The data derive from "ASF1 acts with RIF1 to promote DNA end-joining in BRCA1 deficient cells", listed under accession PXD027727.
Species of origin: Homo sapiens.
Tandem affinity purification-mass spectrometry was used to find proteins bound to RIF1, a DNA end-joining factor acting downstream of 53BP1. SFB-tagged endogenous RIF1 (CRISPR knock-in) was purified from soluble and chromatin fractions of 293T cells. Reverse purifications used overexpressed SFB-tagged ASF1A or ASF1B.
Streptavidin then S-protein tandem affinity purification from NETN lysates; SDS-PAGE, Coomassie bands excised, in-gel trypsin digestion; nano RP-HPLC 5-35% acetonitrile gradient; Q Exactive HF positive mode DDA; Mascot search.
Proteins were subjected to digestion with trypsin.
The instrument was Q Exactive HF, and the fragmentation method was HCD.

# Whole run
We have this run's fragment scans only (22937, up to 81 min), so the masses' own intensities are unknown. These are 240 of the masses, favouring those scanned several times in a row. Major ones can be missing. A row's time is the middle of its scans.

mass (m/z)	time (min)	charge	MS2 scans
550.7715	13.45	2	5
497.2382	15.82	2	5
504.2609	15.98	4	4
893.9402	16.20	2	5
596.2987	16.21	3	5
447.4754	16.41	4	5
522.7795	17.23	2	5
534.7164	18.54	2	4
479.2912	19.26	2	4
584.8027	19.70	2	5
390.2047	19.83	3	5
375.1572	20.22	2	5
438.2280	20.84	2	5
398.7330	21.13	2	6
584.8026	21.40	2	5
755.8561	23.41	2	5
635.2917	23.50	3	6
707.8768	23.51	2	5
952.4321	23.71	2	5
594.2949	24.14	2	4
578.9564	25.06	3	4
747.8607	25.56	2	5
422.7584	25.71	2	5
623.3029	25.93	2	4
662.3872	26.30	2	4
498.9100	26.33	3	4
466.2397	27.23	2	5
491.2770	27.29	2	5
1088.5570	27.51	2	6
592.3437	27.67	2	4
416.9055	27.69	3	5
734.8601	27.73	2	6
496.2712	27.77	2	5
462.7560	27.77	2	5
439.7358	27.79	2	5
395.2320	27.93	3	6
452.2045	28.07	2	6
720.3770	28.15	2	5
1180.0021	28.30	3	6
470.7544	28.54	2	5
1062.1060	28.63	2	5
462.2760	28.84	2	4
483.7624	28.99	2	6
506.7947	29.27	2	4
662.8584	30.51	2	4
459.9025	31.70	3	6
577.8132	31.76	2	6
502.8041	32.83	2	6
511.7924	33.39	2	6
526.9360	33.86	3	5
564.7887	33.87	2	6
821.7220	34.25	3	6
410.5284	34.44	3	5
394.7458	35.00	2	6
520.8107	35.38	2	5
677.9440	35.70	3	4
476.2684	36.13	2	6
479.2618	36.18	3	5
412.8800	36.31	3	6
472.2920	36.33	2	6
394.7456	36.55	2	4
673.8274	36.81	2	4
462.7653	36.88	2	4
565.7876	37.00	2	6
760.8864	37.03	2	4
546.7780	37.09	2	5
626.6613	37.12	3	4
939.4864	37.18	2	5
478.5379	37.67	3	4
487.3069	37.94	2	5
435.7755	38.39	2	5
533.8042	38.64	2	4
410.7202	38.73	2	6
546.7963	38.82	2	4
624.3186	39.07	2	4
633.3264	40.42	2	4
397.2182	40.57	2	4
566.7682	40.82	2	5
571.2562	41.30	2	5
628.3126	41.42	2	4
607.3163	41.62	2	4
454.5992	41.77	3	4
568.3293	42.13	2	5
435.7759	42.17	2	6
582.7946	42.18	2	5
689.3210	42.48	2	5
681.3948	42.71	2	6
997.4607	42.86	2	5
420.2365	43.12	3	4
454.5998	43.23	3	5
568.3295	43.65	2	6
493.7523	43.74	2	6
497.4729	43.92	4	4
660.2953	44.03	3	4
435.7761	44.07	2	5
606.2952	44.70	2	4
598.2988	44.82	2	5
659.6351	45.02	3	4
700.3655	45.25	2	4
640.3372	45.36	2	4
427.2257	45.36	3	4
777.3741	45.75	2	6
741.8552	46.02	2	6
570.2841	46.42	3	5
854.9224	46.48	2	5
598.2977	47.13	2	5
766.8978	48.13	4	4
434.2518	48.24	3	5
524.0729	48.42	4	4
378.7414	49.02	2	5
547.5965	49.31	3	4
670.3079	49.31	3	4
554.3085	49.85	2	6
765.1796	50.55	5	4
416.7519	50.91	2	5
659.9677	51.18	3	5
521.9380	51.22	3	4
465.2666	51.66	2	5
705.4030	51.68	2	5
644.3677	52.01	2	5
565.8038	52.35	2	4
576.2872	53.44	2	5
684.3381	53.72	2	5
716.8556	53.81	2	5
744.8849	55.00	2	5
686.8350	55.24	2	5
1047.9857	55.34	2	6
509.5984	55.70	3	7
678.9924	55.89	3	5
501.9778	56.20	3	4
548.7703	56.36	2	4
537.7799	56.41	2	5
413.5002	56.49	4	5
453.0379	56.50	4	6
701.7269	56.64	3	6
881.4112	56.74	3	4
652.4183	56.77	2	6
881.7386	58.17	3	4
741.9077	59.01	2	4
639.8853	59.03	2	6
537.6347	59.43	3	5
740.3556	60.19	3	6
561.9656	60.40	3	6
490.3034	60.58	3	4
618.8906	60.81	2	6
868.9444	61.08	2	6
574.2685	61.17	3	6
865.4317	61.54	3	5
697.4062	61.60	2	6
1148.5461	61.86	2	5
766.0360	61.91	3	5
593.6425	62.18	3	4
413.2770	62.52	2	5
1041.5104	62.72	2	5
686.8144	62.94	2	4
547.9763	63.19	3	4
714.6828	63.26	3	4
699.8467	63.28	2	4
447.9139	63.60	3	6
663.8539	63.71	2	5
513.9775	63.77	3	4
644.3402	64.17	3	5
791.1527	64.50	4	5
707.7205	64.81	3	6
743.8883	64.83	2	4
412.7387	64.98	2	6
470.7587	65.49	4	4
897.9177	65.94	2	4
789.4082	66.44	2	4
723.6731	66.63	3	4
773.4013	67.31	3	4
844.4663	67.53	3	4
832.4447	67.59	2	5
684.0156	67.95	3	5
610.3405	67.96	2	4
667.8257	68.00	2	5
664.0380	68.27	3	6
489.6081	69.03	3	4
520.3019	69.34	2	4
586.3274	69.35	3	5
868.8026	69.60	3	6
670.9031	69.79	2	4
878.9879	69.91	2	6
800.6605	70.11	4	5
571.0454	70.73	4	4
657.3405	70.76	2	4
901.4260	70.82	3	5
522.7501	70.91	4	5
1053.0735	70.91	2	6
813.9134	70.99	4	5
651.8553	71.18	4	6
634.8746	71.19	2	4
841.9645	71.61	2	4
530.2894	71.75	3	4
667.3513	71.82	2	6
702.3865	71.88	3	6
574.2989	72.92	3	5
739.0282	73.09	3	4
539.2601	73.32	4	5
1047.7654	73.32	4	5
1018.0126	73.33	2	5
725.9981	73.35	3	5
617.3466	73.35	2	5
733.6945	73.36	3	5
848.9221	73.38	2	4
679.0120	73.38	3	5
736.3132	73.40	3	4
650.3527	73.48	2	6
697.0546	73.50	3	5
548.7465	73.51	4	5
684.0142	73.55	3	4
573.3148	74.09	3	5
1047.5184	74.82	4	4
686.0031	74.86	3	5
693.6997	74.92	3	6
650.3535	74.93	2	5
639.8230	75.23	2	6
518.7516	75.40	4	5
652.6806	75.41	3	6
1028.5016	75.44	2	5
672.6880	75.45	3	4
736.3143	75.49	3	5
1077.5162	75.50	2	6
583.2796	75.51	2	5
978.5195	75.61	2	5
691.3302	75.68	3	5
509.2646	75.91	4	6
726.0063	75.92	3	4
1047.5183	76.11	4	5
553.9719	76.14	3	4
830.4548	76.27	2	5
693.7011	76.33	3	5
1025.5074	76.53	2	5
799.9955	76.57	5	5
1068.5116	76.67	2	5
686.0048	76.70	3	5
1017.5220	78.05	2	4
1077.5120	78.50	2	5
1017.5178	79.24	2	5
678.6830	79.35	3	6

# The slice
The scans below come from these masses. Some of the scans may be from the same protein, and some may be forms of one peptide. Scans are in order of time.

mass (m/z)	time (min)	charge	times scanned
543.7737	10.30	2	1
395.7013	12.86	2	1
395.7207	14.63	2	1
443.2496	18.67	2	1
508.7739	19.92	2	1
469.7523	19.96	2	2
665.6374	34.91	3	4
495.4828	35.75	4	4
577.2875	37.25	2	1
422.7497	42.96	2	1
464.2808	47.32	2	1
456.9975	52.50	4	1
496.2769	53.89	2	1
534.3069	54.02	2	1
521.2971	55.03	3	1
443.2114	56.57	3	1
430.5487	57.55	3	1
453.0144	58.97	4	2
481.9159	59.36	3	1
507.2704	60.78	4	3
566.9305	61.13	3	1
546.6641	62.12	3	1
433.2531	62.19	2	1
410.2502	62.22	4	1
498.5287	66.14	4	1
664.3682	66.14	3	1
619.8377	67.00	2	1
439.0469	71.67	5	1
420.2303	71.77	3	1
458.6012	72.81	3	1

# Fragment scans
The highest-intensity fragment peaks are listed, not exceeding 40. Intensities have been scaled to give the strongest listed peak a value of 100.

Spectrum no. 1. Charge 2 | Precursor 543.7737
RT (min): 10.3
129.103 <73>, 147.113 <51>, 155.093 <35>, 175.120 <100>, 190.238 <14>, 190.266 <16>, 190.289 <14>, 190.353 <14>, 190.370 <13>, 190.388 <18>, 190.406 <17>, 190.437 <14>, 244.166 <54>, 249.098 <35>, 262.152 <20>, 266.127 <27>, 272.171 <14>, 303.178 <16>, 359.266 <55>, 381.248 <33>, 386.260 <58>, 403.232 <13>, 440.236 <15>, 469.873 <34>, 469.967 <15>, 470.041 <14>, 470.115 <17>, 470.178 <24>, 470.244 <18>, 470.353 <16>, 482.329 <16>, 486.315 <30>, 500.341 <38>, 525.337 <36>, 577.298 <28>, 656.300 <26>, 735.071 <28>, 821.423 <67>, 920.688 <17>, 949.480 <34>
Annotation: 175.120 -> y1 | 249.098 -> b2-17 | 266.127 -> b2 | 303.178 -> y2 | 440.236 -> y3 | 577.298 -> y4 | 821.423 -> y6 | 949.480 -> y7
Top hit: HQMLHHQR
Probability: 0.99
From: YLP motif-containing protein 1 (YLPM1, P49750)

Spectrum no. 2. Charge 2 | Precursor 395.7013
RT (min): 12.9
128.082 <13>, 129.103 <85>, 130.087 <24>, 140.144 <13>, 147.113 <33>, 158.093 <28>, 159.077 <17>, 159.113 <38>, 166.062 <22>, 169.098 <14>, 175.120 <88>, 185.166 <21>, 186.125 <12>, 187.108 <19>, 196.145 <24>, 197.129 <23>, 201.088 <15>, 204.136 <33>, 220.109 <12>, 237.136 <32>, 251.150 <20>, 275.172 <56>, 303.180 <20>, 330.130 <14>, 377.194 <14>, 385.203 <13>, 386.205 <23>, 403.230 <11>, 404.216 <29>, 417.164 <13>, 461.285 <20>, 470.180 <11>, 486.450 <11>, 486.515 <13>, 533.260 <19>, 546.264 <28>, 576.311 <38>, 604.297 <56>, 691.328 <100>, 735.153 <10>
Annotation: 129.103 -> y1-18 | 130.087 -> y1-17 | 147.113 -> y1 | 159.077 -> SA internal | 159.113 -> a2 | 169.098 -> b2-18 | 186.125 -> y2-18 | 187.108 -> b2 | 201.088 -> AE internal | 204.136 -> y2 | 275.172 -> y3 | 330.130 -> AEE internal | 386.205 -> y4-18 | 404.216 -> y4 | 417.164 -> SAEE internal | 533.260 -> y5 | 604.297 -> y6 | 691.328 -> y7
Top hit: VSAEEAGK
Probability: 0.99
From: Nucleolar pre-ribosomal-associated protein 1 (URB1, O60287)

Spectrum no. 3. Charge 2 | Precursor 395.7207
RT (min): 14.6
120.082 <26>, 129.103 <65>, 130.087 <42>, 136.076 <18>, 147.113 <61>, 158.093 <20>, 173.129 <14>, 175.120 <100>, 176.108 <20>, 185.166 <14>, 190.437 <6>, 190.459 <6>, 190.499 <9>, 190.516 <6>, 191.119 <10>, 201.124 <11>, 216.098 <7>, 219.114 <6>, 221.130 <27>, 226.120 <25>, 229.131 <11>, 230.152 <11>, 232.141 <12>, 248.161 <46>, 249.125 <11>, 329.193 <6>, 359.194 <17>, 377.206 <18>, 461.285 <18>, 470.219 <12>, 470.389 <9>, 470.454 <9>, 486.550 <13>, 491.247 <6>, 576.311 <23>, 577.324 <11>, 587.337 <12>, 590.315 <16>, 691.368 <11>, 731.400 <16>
Annotation: 129.103 -> y1-18 | 130.087 -> y1-17 | 147.113 -> y1 | 173.129 -> a2 | 201.124 -> b2 | 230.152 -> y2-18 | 248.161 -> y2 | 491.247 -> y4 | 590.315 -> y5 | 691.368 -> y6
Top hit: VTVENTK
Probability: 0.80
Close rivals: VTVNETK (0.15)
From: Zinc finger CCCH domain-containing protein 13 (ZC3H13, Q5T200), if the peptide is right

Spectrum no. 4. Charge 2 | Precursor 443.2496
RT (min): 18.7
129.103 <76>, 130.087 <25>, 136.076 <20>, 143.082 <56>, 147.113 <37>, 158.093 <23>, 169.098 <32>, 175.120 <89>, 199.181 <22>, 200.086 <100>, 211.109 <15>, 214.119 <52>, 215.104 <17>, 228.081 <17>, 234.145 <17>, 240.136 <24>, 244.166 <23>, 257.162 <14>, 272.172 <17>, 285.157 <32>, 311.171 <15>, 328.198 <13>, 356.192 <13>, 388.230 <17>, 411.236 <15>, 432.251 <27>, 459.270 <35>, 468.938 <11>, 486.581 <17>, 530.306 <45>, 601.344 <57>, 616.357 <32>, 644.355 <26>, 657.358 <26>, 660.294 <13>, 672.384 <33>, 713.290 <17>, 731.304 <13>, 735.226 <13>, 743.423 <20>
Annotation: 143.082 -> b2 | 158.093 -> y1-17 | 175.120 -> y1 | 214.119 -> b3 | 257.162 -> a4 | 285.157 -> b4 | 328.198 -> a5 | 356.192 -> b5 | 388.230 -> y4 | 459.270 -> y5 | 530.306 -> y6 | 601.344 -> y7 | 672.384 -> y8 | 743.423 -> y9
Top hit: AAAAAAAAAAR
Probability: 0.99
From: Epiplakin (EPPK1, P58107) (or a close relative)

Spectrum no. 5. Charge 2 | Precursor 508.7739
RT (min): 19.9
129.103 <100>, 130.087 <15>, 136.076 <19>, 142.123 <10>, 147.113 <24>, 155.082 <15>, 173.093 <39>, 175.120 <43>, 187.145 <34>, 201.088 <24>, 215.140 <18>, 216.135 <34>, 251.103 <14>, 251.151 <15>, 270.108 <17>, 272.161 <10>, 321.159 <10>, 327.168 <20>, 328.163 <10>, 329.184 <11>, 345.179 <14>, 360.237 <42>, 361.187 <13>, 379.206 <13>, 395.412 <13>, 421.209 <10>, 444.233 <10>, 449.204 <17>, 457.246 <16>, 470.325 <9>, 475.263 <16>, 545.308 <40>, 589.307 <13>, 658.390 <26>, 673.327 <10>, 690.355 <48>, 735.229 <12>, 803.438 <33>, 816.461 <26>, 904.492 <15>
Annotation: 129.103 -> y1-18 | 130.087 -> y1-17 | 147.113 -> y1 | 173.093 -> a2 | 201.088 -> b2 | 270.108 -> b3-18 | 272.161 -> SAL internal | 328.163 -> AQQ internal | 329.184 -> y3-17 | 457.246 -> y4-17 | 545.308 -> y5 | 658.390 -> y6 | 816.461 -> y8
Top hit: AESALAQQAK
Probability: 0.90
From: Kinesin-like protein KIF2C (KIF2C, Q99661)

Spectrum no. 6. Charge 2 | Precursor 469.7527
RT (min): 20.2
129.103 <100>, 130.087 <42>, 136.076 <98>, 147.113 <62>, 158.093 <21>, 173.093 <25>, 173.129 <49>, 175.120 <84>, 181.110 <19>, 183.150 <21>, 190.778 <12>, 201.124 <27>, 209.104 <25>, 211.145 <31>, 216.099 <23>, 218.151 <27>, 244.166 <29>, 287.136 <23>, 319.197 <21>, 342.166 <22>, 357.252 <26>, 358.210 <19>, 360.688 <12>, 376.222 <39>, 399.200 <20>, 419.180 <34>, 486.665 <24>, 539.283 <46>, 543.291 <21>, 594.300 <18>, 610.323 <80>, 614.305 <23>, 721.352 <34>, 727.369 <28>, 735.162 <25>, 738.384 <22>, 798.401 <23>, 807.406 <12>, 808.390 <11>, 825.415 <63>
Annotation: 129.103 -> y1-18 | 130.087 -> y1-17 | 136.076 -> immonium Y | 147.113 -> y1 | 173.093 -> TA internal | 173.129 -> a2 | 201.124 -> b2 | 216.099 -> SQ internal | 218.151 -> y2 | 287.136 -> SQA internal | 319.197 -> y3 | 358.210 -> y4-18 | 360.688 -> y7-18^2+ | 376.222 -> y4 | 539.283 -> y5 | 610.323 -> y6 | 721.352 -> b7 | 738.384 -> y7 | 807.406 -> y8-18 | 808.390 -> y8-17 | 825.415 -> y8
Top hit: LSQAYGTAK
Probability: 0.99
From: Homeobox protein Hox-A10 (HOXA10, P31260)

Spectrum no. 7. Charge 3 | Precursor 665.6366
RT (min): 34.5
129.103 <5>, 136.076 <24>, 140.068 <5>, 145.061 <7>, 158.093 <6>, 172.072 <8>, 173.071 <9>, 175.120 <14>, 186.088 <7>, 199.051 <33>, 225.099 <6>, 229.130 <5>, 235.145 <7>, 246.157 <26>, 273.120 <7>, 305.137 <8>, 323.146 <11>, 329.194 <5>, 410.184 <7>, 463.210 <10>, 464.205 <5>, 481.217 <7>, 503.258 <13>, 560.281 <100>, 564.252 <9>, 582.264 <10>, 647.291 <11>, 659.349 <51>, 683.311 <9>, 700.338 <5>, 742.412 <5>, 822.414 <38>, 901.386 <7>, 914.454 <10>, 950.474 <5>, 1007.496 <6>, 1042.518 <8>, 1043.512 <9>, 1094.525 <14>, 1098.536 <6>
Annotation: no ion series assigned
Top hit: not identified

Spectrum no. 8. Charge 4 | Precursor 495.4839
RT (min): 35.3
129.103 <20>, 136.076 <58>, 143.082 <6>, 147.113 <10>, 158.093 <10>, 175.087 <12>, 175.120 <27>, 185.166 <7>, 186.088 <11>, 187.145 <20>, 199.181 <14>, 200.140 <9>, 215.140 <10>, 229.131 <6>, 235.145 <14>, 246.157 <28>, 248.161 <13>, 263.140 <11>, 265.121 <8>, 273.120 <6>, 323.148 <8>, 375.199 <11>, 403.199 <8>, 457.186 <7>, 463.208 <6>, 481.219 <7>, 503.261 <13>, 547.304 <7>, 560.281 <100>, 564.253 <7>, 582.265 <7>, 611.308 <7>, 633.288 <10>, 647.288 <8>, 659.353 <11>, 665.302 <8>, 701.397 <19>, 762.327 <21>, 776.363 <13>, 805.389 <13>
Annotation: no ion series assigned
Top hit: unidentified

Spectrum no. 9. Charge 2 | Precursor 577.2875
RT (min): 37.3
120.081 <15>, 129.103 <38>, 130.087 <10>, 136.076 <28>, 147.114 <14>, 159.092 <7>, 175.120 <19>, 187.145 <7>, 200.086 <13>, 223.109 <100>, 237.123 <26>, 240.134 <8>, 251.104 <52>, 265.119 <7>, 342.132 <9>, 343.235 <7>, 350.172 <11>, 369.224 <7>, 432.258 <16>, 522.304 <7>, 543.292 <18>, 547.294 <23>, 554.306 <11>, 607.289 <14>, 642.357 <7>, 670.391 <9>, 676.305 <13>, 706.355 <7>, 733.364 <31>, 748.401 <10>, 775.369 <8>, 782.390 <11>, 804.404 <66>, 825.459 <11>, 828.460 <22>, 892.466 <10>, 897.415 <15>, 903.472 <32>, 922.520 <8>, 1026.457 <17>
Annotation: 129.103 -> y1-18 | 130.087 -> y1-17 | 136.076 -> immonium Y | 147.114 -> y1 | 159.092 -> immonium W | 223.109 -> a2 | 251.104 -> b2 | 350.172 -> b3 | 432.258 -> y3 | 607.289 -> b5 | 733.364 -> y5 | 804.404 -> y6 | 903.472 -> y7
Top hit: SYVAWDREK
Probability: 0.99
From: DNA-dependent protein kinase catalytic subunit (PRKDC, P78527)

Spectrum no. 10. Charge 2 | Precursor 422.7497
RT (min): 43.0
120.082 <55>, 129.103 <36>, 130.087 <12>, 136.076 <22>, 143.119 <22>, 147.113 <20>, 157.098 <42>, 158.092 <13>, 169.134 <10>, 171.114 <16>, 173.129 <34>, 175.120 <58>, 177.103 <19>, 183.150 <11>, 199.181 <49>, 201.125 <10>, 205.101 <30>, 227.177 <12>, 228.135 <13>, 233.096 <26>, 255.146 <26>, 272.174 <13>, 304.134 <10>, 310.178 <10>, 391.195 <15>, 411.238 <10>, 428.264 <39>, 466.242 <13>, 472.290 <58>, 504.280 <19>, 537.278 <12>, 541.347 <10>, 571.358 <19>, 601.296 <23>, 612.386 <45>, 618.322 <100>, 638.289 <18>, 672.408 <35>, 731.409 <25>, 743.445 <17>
Annotation: 158.092 -> y1-17 | 175.120 -> y1 | 199.181 -> a2 | 227.177 -> b2 | 391.195 -> y3 | 504.280 -> y4 | 601.296 -> y5-17 | 618.322 -> y5 | 731.409 -> y6
Top hit: LLNLSER
Probability: 0.99
From: Homeobox protein Hox-B9 (HOXB9, P17482) (or a close relative)

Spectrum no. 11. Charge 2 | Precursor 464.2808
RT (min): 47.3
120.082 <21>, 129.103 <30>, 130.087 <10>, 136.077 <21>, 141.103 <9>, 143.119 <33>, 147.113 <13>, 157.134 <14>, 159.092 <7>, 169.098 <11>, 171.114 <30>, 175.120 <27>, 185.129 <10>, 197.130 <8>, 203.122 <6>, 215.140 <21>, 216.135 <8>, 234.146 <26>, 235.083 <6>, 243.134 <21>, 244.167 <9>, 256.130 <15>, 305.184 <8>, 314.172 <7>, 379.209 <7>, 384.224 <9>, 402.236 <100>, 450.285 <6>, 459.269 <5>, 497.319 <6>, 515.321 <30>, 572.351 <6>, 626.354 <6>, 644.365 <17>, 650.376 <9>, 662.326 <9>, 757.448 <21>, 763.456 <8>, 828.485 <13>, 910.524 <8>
Annotation: 129.103 -> y1-18 | 130.087 -> y1-17 | 141.103 -> PA-28 internal | 143.119 -> a2 | 147.113 -> y1 | 157.134 -> AL-28 internal | 169.098 -> PA internal | 171.114 -> b2 | 185.129 -> AL internal | 215.140 -> LE-28 internal | 216.135 -> y2-18 | 234.146 -> y2 | 243.134 -> LE internal | 256.130 -> PAS internal | 305.184 -> y3 | 314.172 -> y6-17^2+ | 384.224 -> y4-18 | 402.236 -> y4 | 515.321 -> y5 | 626.354 -> y6-18 | 644.365 -> y6 | 757.448 -> y7 | 828.485 -> y8
Top hit: VALELPASK
Probability: 0.99
From: Nucleolar pre-ribosomal-associated protein 1 (URB1, O60287)

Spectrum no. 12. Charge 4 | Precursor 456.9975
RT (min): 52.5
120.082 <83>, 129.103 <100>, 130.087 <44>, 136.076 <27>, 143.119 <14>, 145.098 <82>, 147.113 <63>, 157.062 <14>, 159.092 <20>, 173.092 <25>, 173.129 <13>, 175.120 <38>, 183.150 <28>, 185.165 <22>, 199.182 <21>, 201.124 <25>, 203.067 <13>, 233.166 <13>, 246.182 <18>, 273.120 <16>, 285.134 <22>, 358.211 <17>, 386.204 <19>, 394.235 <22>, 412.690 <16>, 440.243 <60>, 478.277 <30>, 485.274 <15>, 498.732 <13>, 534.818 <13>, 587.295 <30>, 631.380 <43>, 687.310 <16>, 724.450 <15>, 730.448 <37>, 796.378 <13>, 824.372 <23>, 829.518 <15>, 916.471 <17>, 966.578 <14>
Annotation: 120.082 -> immonium F | 129.103 -> y1-18 | 130.087 -> y1-17 | 145.098 -> a2 | 147.113 -> y1 | 173.092 -> b2 | 246.182 -> y2 | 273.120 -> GTN internal | 386.204 -> GTNI internal | 498.732 -> b9^2+ | 631.380 -> y6 | 730.448 -> y7 | 829.518 -> y8 | 966.578 -> y9
Top hit: TASDLSHFHVVGTNIVK
Probability: 0.90
From: Nucleolar pre-ribosomal-associated protein 1 (URB1, O60287)

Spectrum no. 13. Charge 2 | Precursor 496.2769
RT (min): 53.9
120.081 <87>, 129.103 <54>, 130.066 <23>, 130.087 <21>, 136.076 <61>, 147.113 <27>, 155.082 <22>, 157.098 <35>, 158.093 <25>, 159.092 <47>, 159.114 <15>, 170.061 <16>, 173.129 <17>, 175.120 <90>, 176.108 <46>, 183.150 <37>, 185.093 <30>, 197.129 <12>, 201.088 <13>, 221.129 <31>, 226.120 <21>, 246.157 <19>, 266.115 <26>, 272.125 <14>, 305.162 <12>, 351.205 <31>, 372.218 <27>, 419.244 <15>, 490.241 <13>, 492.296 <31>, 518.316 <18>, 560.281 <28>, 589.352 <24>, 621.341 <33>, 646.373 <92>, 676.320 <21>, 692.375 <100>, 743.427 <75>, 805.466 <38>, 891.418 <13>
Annotation: 120.081 -> immonium F | 158.093 -> y1-17 | 175.120 -> y1 | 221.129 -> a2 | 226.120 -> PGA internal | 372.218 -> y7^2+ | 419.244 -> y3 | 518.316 -> y4 | 589.352 -> y5 | 646.373 -> y6 | 743.427 -> y7
Top hit: FTPGAVMLR
Probability: 0.99
From: Zinc finger CCCH domain-containing protein 13 (ZC3H13, Q5T200)

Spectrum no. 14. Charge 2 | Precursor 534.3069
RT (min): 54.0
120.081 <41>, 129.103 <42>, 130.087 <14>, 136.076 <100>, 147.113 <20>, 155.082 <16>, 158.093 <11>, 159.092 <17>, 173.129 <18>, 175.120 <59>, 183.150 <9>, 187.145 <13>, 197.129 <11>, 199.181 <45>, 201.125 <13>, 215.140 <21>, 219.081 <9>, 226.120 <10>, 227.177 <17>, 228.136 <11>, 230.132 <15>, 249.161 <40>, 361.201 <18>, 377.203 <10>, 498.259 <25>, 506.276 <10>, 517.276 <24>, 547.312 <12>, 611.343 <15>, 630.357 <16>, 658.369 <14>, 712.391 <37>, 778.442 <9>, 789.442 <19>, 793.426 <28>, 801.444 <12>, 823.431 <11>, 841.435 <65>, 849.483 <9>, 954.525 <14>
Annotation: 158.093 -> y1-17 | 159.092 -> immonium W | 175.120 -> y1 | 199.181 -> a2 | 227.177 -> b2 | 361.201 -> y2 | 498.259 -> y3 | 611.343 -> y4 | 712.391 -> y5 | 823.431 -> y6-18 | 841.435 -> y6 | 954.525 -> y7
Top hit: LLETIHWR
Probability: 0.99
From: Zinc finger MYM-type protein 3 (ZMYM3, Q14202)

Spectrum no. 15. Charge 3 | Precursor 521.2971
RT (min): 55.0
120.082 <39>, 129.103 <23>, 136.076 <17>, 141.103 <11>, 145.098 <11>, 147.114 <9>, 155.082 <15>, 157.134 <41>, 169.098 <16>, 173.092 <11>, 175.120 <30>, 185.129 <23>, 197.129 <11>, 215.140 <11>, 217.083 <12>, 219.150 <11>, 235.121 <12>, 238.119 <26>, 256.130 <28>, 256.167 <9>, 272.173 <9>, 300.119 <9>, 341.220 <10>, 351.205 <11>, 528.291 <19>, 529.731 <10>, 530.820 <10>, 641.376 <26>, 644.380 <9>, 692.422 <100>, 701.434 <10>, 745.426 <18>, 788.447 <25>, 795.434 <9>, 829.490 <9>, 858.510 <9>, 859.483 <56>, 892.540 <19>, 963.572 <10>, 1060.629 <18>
Annotation: 145.098 -> a2 | 155.082 -> b2-18 | 173.092 -> b2 | 175.120 -> y1 | 238.119 -> PAS-18 internal | 256.130 -> PAS internal | 530.820 -> y10^2+ | 692.422 -> y6 | 892.540 -> y8 | 963.572 -> y9 | 1060.629 -> y10
Top hit: ATDTLPASIPHVIAR
Probability: 0.90
From: Actin-related protein 8 (ACTR8, Q9H981)

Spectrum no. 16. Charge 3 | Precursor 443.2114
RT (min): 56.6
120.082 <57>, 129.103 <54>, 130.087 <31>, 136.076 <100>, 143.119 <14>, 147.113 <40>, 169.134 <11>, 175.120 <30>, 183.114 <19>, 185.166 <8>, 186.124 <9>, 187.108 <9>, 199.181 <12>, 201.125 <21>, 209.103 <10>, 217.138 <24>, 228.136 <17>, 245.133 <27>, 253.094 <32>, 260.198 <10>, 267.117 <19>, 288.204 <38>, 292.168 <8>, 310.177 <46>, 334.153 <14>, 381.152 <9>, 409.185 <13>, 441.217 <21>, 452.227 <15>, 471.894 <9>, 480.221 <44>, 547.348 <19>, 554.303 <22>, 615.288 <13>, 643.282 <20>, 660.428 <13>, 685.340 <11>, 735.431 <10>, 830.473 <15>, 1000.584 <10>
Annotation: 129.103 -> y1-18 | 130.087 -> y1-17 | 136.076 -> immonium Y | 147.113 -> y1 | 217.138 -> ML-28 internal | 228.136 -> VGA internal | 245.133 -> ML internal | 253.094 -> b2 | 292.168 -> y2-18 | 310.177 -> y2 | 334.153 -> b3-18 | 409.185 -> b4 | 441.217 -> y3 | 452.227 -> a5 | 480.221 -> b5 | 554.303 -> y4 | 615.288 -> a6 | 643.282 -> b6 | 685.340 -> y5
Top hit: HDVGAYMLMYK
Probability: 0.99
From: DNA-dependent protein kinase catalytic subunit (PRKDC, P78527)

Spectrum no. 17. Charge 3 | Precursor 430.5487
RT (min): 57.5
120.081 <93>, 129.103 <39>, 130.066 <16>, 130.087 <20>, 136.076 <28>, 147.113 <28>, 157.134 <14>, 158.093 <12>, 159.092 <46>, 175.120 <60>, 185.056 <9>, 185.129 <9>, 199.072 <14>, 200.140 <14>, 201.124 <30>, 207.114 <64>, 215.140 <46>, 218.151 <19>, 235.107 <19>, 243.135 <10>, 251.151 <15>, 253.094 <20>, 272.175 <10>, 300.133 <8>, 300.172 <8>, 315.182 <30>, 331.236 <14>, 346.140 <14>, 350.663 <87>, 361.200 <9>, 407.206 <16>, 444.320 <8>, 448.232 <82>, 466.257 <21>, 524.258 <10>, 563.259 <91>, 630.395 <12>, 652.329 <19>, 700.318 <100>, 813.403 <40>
Annotation: 120.081 -> immonium F | 158.093 -> y1-17 | 159.092 -> immonium W | 175.120 -> y1 | 207.114 -> SF-28 internal | 215.140 -> a2 | 235.107 -> SF internal | 243.135 -> b2 | 251.151 -> LH internal | 253.094 -> HD internal | 350.663 -> y5^2+ | 361.200 -> y2 | 407.206 -> y6^2+ | 448.232 -> y3 | 524.258 -> y8^2+ | 563.259 -> y4 | 700.318 -> y5 | 813.403 -> y6
Top hit: LESFLHDSWR
Probability: 0.99
From: Ribosomal protein uL30-like (RPL7L1, Q6DKI1)

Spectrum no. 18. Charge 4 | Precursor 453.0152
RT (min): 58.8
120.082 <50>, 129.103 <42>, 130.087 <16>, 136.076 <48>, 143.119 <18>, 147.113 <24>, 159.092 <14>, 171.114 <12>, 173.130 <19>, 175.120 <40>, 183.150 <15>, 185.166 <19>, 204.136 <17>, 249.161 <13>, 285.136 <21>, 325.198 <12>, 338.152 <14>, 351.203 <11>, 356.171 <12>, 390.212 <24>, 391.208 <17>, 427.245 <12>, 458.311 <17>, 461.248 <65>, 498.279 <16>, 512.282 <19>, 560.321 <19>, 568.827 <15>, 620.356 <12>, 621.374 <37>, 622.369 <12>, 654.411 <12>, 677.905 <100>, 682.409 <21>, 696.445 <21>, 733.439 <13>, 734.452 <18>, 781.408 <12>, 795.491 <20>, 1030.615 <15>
Annotation: 120.082 -> immonium F | 143.119 -> a2 | 171.114 -> b2 | 175.120 -> y1 | 285.136 -> FH internal | 325.198 -> PAR internal | 356.171 -> AFH internal | 390.212 -> y3 | 461.248 -> y4 | 512.282 -> b9^2+ | 560.321 -> y5 | 568.827 -> b10^2+ | 677.905 -> y12^2+ | 682.409 -> PARPFL internal | 1030.615 -> y9
Top hit: VAFHPARPFLLVASQR
Probability: 0.99
From: Ribosome biogenesis protein BOP1 (BOP1, Q14137)

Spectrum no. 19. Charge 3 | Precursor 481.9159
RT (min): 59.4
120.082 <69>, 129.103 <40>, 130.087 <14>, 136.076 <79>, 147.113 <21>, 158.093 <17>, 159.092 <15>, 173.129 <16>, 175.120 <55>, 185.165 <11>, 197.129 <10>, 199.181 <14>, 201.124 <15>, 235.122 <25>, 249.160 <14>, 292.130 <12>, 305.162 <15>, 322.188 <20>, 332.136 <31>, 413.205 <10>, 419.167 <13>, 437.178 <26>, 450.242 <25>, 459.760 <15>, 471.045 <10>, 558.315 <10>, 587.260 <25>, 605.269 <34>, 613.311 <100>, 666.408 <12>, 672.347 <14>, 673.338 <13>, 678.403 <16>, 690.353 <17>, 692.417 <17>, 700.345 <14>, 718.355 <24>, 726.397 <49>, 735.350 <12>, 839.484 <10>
Annotation: 120.082 -> immonium F | 136.076 -> immonium Y | 158.093 -> y1-17 | 175.120 -> y1 | 235.122 -> b2 | 292.130 -> YQ internal | 305.162 -> y2-17 | 322.188 -> y2 | 332.136 -> b3-18 | 419.167 -> b4-18 | 437.178 -> b4 | 450.242 -> y3 | 587.260 -> b6-18 | 605.269 -> b6 | 613.311 -> y4 | 700.345 -> b7-18 | 718.355 -> b7 | 726.397 -> y5 | 839.484 -> y6
Top hit: HPDSPALLYQFR
Probability: 0.90
From: Actin-related protein 8 (ACTR8, Q9H981)

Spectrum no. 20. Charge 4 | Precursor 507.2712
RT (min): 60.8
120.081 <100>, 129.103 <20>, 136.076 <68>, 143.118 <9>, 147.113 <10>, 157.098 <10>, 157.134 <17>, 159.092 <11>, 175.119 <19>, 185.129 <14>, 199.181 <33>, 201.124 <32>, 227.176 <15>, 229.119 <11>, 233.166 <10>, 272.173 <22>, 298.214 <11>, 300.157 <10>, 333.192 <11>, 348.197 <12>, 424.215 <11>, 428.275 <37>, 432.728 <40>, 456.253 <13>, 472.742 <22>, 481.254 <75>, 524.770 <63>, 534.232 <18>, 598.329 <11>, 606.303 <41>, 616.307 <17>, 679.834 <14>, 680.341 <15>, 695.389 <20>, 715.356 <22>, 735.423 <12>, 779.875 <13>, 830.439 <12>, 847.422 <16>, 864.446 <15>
Annotation: 120.081 -> immonium F | 136.076 -> immonium Y | 157.134 -> LA-28 internal | 175.119 -> y1 | 185.129 -> LA internal | 199.181 -> a2 | 201.124 -> VE-28 internal | 227.176 -> b2 | 229.119 -> VE internal | 272.173 -> y2 | 298.214 -> b3 | 300.157 -> AVE internal | 424.215 -> y7-17^2+ | 428.275 -> y3 | 432.728 -> y7^2+ | 472.742 -> y8-17^2+ | 481.254 -> y8^2+ | 524.770 -> y9^2+ | 534.232 -> PPSHD internal | 606.303 -> y10^2+ | 679.834 -> y11^2+ | 680.341 -> y11^2+ 13C | 715.356 -> y12^2+ | 779.875 -> y13^2+ | 847.422 -> y7-17 | 864.446 -> y7
Top hit: LLAAVEAFYSPPSHDRPR
Probability: 0.99
From: Calcium homeostasis endoplasmic reticulum protein (CHERP, Q8IWX8)

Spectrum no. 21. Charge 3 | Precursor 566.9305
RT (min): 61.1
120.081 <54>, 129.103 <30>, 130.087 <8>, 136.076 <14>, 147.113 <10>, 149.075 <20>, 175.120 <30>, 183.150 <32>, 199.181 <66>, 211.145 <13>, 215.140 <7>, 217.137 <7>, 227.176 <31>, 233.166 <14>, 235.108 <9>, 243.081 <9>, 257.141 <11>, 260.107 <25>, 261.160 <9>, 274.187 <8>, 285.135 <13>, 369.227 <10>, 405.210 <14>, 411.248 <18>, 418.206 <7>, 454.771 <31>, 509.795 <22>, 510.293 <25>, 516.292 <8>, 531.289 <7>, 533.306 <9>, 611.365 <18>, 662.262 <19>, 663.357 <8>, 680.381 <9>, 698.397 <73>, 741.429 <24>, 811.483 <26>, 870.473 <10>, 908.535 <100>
Annotation: 120.081 -> immonium F | 129.103 -> y1-18 | 130.087 -> y1-17 | 147.113 -> y1 | 257.141 -> a2 | 285.135 -> b2 | 405.210 -> y4 | 533.306 -> y5 | 662.262 -> b5 | 680.381 -> y6
Top hit: HFDFDLEDFKGNSK
Probability: 0.90
From: Nipped-B-like protein (NIPBL, Q6KC79)

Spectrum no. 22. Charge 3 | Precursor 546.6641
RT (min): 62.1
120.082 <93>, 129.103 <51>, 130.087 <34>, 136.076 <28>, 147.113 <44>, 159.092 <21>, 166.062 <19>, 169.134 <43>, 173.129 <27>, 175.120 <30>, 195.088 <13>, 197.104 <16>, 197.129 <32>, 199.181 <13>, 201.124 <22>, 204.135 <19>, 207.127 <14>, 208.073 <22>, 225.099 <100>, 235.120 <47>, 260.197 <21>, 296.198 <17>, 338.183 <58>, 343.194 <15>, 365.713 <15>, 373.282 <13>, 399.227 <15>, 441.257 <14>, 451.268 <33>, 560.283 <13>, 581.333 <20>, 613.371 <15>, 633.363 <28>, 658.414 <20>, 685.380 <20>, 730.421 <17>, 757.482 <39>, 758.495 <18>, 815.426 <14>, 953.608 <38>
Annotation: 129.103 -> y1-18 | 130.087 -> y1-17 | 147.113 -> y1 | 169.134 -> PV-28 internal | 197.104 -> a2 | 197.129 -> PV internal | 207.127 -> PH-28 internal | 225.099 -> b2 | 235.120 -> PH internal | 260.197 -> y2 | 296.198 -> PVV internal | 338.183 -> b3 | 343.194 -> b6^2+ | 373.282 -> y3 | 399.227 -> VADL internal | 441.257 -> b8^2+ | 451.268 -> b4 | 581.333 -> PVVVAD internal | 658.414 -> y6 | 685.380 -> b6 | 757.482 -> y7 | 953.608 -> y9
Top hit: SHILPHPVVVADLLK
Probability: 0.99
From: Nucleolar pre-ribosomal-associated protein 1 (URB1, O60287)

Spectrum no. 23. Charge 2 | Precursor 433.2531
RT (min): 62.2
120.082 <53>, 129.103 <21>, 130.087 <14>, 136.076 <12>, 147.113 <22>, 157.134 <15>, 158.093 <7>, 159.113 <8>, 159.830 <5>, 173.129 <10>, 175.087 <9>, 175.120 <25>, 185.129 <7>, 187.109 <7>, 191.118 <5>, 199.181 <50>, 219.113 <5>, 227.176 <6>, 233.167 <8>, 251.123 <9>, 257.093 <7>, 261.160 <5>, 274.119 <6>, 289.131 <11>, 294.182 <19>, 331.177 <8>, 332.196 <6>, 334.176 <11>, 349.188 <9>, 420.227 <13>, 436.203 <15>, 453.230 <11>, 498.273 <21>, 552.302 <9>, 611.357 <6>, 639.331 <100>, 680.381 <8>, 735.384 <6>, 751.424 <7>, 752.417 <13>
Annotation: 120.082 -> immonium F | 158.093 -> y1-17 | 159.113 -> SV-28 internal | 175.120 -> y1 | 187.109 -> SV internal | 199.181 -> a2 | 227.176 -> b2 | 289.131 -> y2-17 | 334.176 -> SVF internal | 436.203 -> y3-17 | 453.230 -> y3 | 552.302 -> y4 | 639.331 -> y5 | 735.384 -> y6-17 | 752.417 -> y6
Top hit: LISVFMR
Probability: 0.99
From: Transformation/transcription domain-associated protein (TRRAP, Q9Y4A5)

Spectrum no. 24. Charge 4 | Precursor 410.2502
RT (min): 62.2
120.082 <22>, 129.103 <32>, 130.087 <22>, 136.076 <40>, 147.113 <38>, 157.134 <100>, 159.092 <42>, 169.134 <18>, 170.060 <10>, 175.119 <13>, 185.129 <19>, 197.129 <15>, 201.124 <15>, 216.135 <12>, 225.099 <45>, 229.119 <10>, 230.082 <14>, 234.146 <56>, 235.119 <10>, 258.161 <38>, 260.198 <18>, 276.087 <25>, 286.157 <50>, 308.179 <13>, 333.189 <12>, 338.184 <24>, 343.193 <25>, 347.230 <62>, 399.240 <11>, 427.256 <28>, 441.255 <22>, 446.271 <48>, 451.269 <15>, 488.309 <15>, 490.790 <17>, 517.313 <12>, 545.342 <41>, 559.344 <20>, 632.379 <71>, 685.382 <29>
The same neutral mass as scan 22, in a different charge state and at about the same time. The peaks in common include scan 22's b2, b3, b4, b6, b6^2+, b8^2+, y1 and y2.
Annotation: 129.103 -> y1-18 | 130.087 -> y1-17 | 147.113 -> y1 | 225.099 -> b2 | 260.198 -> y2 | 338.184 -> b3 | 343.193 -> b6^2+ | 441.255 -> b8^2+ | 451.269 -> b4 | 488.309 -> y4 | 490.790 -> b9^2+ | 559.344 -> y5 | 685.382 -> b6
Top hit: SHILPHPVVVADLLK
Probability: 0.99
From: Nucleolar pre-ribosomal-associated protein 1 (URB1, O60287)

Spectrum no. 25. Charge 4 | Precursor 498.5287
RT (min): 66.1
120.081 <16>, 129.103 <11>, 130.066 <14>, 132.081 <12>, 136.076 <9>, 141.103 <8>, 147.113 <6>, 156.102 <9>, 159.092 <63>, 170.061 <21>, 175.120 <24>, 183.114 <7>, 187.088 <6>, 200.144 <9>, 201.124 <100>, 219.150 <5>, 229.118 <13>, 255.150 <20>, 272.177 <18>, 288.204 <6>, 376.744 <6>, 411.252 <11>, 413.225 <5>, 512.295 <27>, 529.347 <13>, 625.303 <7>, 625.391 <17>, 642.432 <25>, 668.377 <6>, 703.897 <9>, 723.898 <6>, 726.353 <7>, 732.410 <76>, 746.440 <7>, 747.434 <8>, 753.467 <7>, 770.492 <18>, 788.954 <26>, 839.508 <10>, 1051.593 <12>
Annotation: 159.092 -> immonium W | 175.120 -> y1 | 201.124 -> a2 | 229.118 -> b2 | 411.252 -> y3 | 413.225 -> GAQR internal | 512.295 -> y4 | 668.377 -> y11^2+ | 703.897 -> y12^2+ | 723.898 -> y13-17^2+ | 732.410 -> y13^2+ | 788.954 -> y14^2+ | 839.508 -> y7 | 1051.593 -> y9
Top hit: DIWLGAQRPDTLLTHVR
Probability: 0.99
From: Nucleolar pre-ribosomal-associated protein 1 (URB1, O60287)

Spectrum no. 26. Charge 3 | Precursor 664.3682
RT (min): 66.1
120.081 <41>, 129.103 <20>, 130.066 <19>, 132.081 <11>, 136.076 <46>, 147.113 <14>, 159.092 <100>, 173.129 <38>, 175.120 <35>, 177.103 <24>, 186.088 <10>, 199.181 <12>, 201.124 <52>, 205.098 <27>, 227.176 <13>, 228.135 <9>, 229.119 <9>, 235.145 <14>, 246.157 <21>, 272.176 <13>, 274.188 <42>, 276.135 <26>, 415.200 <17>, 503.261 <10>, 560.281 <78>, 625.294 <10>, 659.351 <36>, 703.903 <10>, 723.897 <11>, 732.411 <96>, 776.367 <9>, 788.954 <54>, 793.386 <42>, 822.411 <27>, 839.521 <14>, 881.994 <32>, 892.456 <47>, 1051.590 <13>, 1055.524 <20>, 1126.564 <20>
The same neutral mass as scan 25, at another charge and at about the same time. Recurring here: scan 25's b2, y1, y7, y9, y12^2+, y13^2+ and y14^2+.
Annotation: 159.092 -> immonium W | 175.120 -> y1 | 199.181 -> LL-28 internal | 201.124 -> a2 | 227.176 -> LL internal | 229.119 -> b2 | 274.188 -> y2 | 415.200 -> b3 | 703.903 -> y12^2+ | 723.897 -> y13-17^2+ | 732.411 -> y13^2+ | 788.954 -> y14^2+ | 839.521 -> y7 | 881.994 -> y15^2+ | 1051.590 -> y9
Top hit: DIWLGAQRPDTLLTHVR
Probability: 0.99
From: Nucleolar pre-ribosomal-associated protein 1 (URB1, O60287)

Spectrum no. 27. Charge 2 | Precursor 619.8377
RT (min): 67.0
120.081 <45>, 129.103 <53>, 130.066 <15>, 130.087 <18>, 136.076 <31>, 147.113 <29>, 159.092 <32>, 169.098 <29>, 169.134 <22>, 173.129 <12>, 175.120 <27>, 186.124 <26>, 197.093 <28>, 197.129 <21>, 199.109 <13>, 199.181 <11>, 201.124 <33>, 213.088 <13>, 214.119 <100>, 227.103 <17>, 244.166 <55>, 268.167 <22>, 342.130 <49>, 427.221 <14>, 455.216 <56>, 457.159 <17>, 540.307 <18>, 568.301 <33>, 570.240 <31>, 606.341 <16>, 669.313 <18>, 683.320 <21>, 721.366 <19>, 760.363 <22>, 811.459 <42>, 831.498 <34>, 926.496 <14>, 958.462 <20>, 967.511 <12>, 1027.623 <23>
Annotation: 129.103 -> y1-18 | 130.087 -> y1-17 | 147.113 -> y1 | 186.124 -> a2 | 197.093 -> b2-17 | 214.119 -> b2 | 244.166 -> y2 | 342.130 -> DPE internal | 455.216 -> PEDL internal | 457.159 -> DPED internal | 568.301 -> PEDLI internal | 811.459 -> y7
Top hit: VNVDPEDLIPK
Probability: 0.99
From: Ribosome biogenesis protein BOP1 (BOP1, Q14137)

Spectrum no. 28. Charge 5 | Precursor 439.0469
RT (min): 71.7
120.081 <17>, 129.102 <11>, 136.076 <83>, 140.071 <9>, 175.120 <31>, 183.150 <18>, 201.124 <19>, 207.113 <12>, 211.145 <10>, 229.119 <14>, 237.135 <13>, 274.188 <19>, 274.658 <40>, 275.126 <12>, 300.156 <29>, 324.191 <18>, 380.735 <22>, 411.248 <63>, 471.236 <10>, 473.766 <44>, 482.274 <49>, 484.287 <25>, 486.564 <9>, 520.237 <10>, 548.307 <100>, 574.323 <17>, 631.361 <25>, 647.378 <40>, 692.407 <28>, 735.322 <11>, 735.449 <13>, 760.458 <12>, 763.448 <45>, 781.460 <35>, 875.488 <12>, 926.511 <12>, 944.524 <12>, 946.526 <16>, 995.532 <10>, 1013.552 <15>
Annotation: 136.076 -> immonium Y | 175.120 -> y1 | 183.150 -> PL-28 internal | 201.124 -> DL-28 internal | 211.145 -> PL internal | 229.119 -> DL internal | 237.135 -> VH internal | 274.188 -> y2 | 274.658 -> y4^2+ | 275.126 -> HH internal | 300.156 -> LAD internal | 324.191 -> y5^2+ | 380.735 -> y6^2+ | 411.248 -> y3 | 473.766 -> y8^2+ | 482.274 -> b4-18 | 548.307 -> y4 | 647.378 -> y5 | 692.407 -> b6-18 | 760.458 -> y6 | 763.448 -> b7-18 | 781.460 -> b7 | 875.488 -> y7 | 926.511 -> b8-18 | 944.524 -> b8 | 946.526 -> y8 | 1013.552 -> b9-18
Top hit: ETLRPLAYSTLADLVHHVR
Probability: 0.99
From: Transformation/transcription domain-associated protein (TRRAP, Q9Y4A5)

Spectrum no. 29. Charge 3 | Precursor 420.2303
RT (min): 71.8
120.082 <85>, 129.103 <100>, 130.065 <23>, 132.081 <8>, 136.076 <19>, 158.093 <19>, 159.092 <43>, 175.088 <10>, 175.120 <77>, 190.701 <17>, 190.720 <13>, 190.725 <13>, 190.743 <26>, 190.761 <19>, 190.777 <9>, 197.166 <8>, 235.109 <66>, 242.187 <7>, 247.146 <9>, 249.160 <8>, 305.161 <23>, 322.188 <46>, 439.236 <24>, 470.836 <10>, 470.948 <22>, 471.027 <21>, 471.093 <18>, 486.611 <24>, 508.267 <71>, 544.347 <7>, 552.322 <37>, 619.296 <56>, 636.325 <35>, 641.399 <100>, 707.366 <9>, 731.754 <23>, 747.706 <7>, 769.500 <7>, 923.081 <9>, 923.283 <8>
Annotation: 120.082 -> immonium F | 136.076 -> immonium Y | 158.093 -> y1-17 | 159.092 -> immonium W | 175.120 -> y1 | 305.161 -> y2-17 | 322.188 -> y2 | 439.236 -> b3 | 508.267 -> y3 | 552.322 -> b4 | 619.296 -> y4-17 | 636.325 -> y4 | 707.366 -> y5
Top hit: KFYIAQWFR
Probability: 0.99
From: Nipped-B-like protein (NIPBL, Q6KC79)

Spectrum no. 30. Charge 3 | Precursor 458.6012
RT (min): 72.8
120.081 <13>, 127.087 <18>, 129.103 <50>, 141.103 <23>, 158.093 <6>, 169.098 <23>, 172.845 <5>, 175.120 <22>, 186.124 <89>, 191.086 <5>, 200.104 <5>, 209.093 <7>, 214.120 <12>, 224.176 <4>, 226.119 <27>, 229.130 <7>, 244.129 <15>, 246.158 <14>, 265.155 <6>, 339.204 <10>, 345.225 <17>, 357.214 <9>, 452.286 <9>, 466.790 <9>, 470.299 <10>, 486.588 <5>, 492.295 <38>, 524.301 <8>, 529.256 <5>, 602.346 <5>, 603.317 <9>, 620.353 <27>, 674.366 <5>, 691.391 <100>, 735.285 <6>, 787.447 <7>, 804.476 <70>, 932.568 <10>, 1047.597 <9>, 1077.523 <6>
Annotation: 120.081 -> immonium F | 158.093 -> y1-17 | 175.120 -> y1 | 186.124 -> a2 | 200.104 -> AQ internal | 214.120 -> b2 | 229.130 -> y2-17 | 244.129 -> DK internal | 246.158 -> y2 | 345.225 -> y3 | 357.214 -> IDK internal | 466.790 -> y8^2+ | 470.299 -> IDKL internal | 492.295 -> y4 | 524.301 -> y9^2+ | 620.353 -> y5 | 674.366 -> y6-17 | 691.391 -> y6 | 787.447 -> y7-17 | 804.476 -> y7 | 932.568 -> y8 | 1047.597 -> y9
Top hit: NVIDKLAQFVAR
Probability: 0.99
From: Calcium homeostasis endoplasmic reticulum protein (CHERP, Q8IWX8)

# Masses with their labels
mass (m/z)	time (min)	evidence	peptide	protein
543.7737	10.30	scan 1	HQMLHHQR	YLPM1
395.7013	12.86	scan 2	VSAEEAGK	URB1
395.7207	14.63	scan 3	VTVENTK (uncertain)	ZC3H13, if the peptide is right
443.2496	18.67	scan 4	AAAAAAAAAAR	EPPK1 (or a close relative)
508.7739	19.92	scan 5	AESALAQQAK	KIF2C
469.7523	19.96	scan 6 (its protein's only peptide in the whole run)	LSQAYGTAK	HOXA10 (rests on one peptide)
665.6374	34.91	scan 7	not assigned	-
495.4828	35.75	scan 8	not assigned	-
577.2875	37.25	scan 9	SYVAWDREK	PRKDC
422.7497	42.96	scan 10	LLNLSER	HOXB9 (or a close relative)
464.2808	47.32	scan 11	VALELPASK	URB1
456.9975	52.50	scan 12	TASDLSHFHVVGTNIVK	URB1
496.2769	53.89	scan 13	FTPGAVMLR	ZC3H13
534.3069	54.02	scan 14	LLETIHWR	ZMYM3
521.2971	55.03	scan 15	ATDTLPASIPHVIAR	ACTR8
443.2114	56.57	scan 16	HDVGAYMLMYK	PRKDC
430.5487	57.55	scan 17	LESFLHDSWR	RPL7L1
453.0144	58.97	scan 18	VAFHPARPFLLVASQR	BOP1
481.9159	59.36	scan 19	HPDSPALLYQFR	ACTR8
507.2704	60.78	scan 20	LLAAVEAFYSPPSHDRPR	CHERP
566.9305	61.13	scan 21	HFDFDLEDFKGNSK	NIPBL
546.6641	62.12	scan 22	SHILPHPVVVADLLK	URB1
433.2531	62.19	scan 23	LISVFMR	TRRAP
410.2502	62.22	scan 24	SHILPHPVVVADLLK	URB1
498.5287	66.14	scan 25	DIWLGAQRPDTLLTHVR	URB1
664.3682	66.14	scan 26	DIWLGAQRPDTLLTHVR	URB1
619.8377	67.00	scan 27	VNVDPEDLIPK	BOP1
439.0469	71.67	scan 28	ETLRPLAYSTLADLVHHVR	TRRAP
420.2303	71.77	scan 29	KFYIAQWFR	NIPBL
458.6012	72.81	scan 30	NVIDKLAQFVAR	CHERP

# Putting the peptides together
- Scans 2, 11, 12, 22, 24, 25 and 26: 5 peptides of Nucleolar pre-ribosomal-associated protein 1 (URB1, O60287). These scans cover residues 109-125, 293-300, 608-616, 2127-2141 and 2224-2240 of its 2271 residues.
- Scans 9 and 16: 2 peptides of DNA-dependent protein kinase catalytic subunit (PRKDC, P78527). These scans cover residues 882-890 and 3850-3860 of its 4128 residues.
- Scans 15 and 19: 2 peptides of Actin-related protein 8 (ACTR8, Q9H981). These scans cover residues 63-77 and 369-380 of its 624 residues.
- Scans 18 and 27: 2 peptides of Ribosome biogenesis protein BOP1 (BOP1, Q14137). These scans cover residues 381-391 and 585-600 of its 746 residues.
- Scans 20 and 30: 2 peptides of Calcium homeostasis endoplasmic reticulum protein (CHERP, Q8IWX8). These scans cover residues 14-25 and 686-703 of its 916 residues.
- Scans 21 and 29: 2 peptides of Nipped-B-like protein (NIPBL, Q6KC79). These scans cover residues 1674-1682 and 2153-2166 of its 2804 residues.
- Scans 23 and 28: 2 peptides of Transformation/transcription domain-associated protein (TRRAP, Q9Y4A5). These scans cover residues 369-387 and 2289-2295 of its 3859 residues.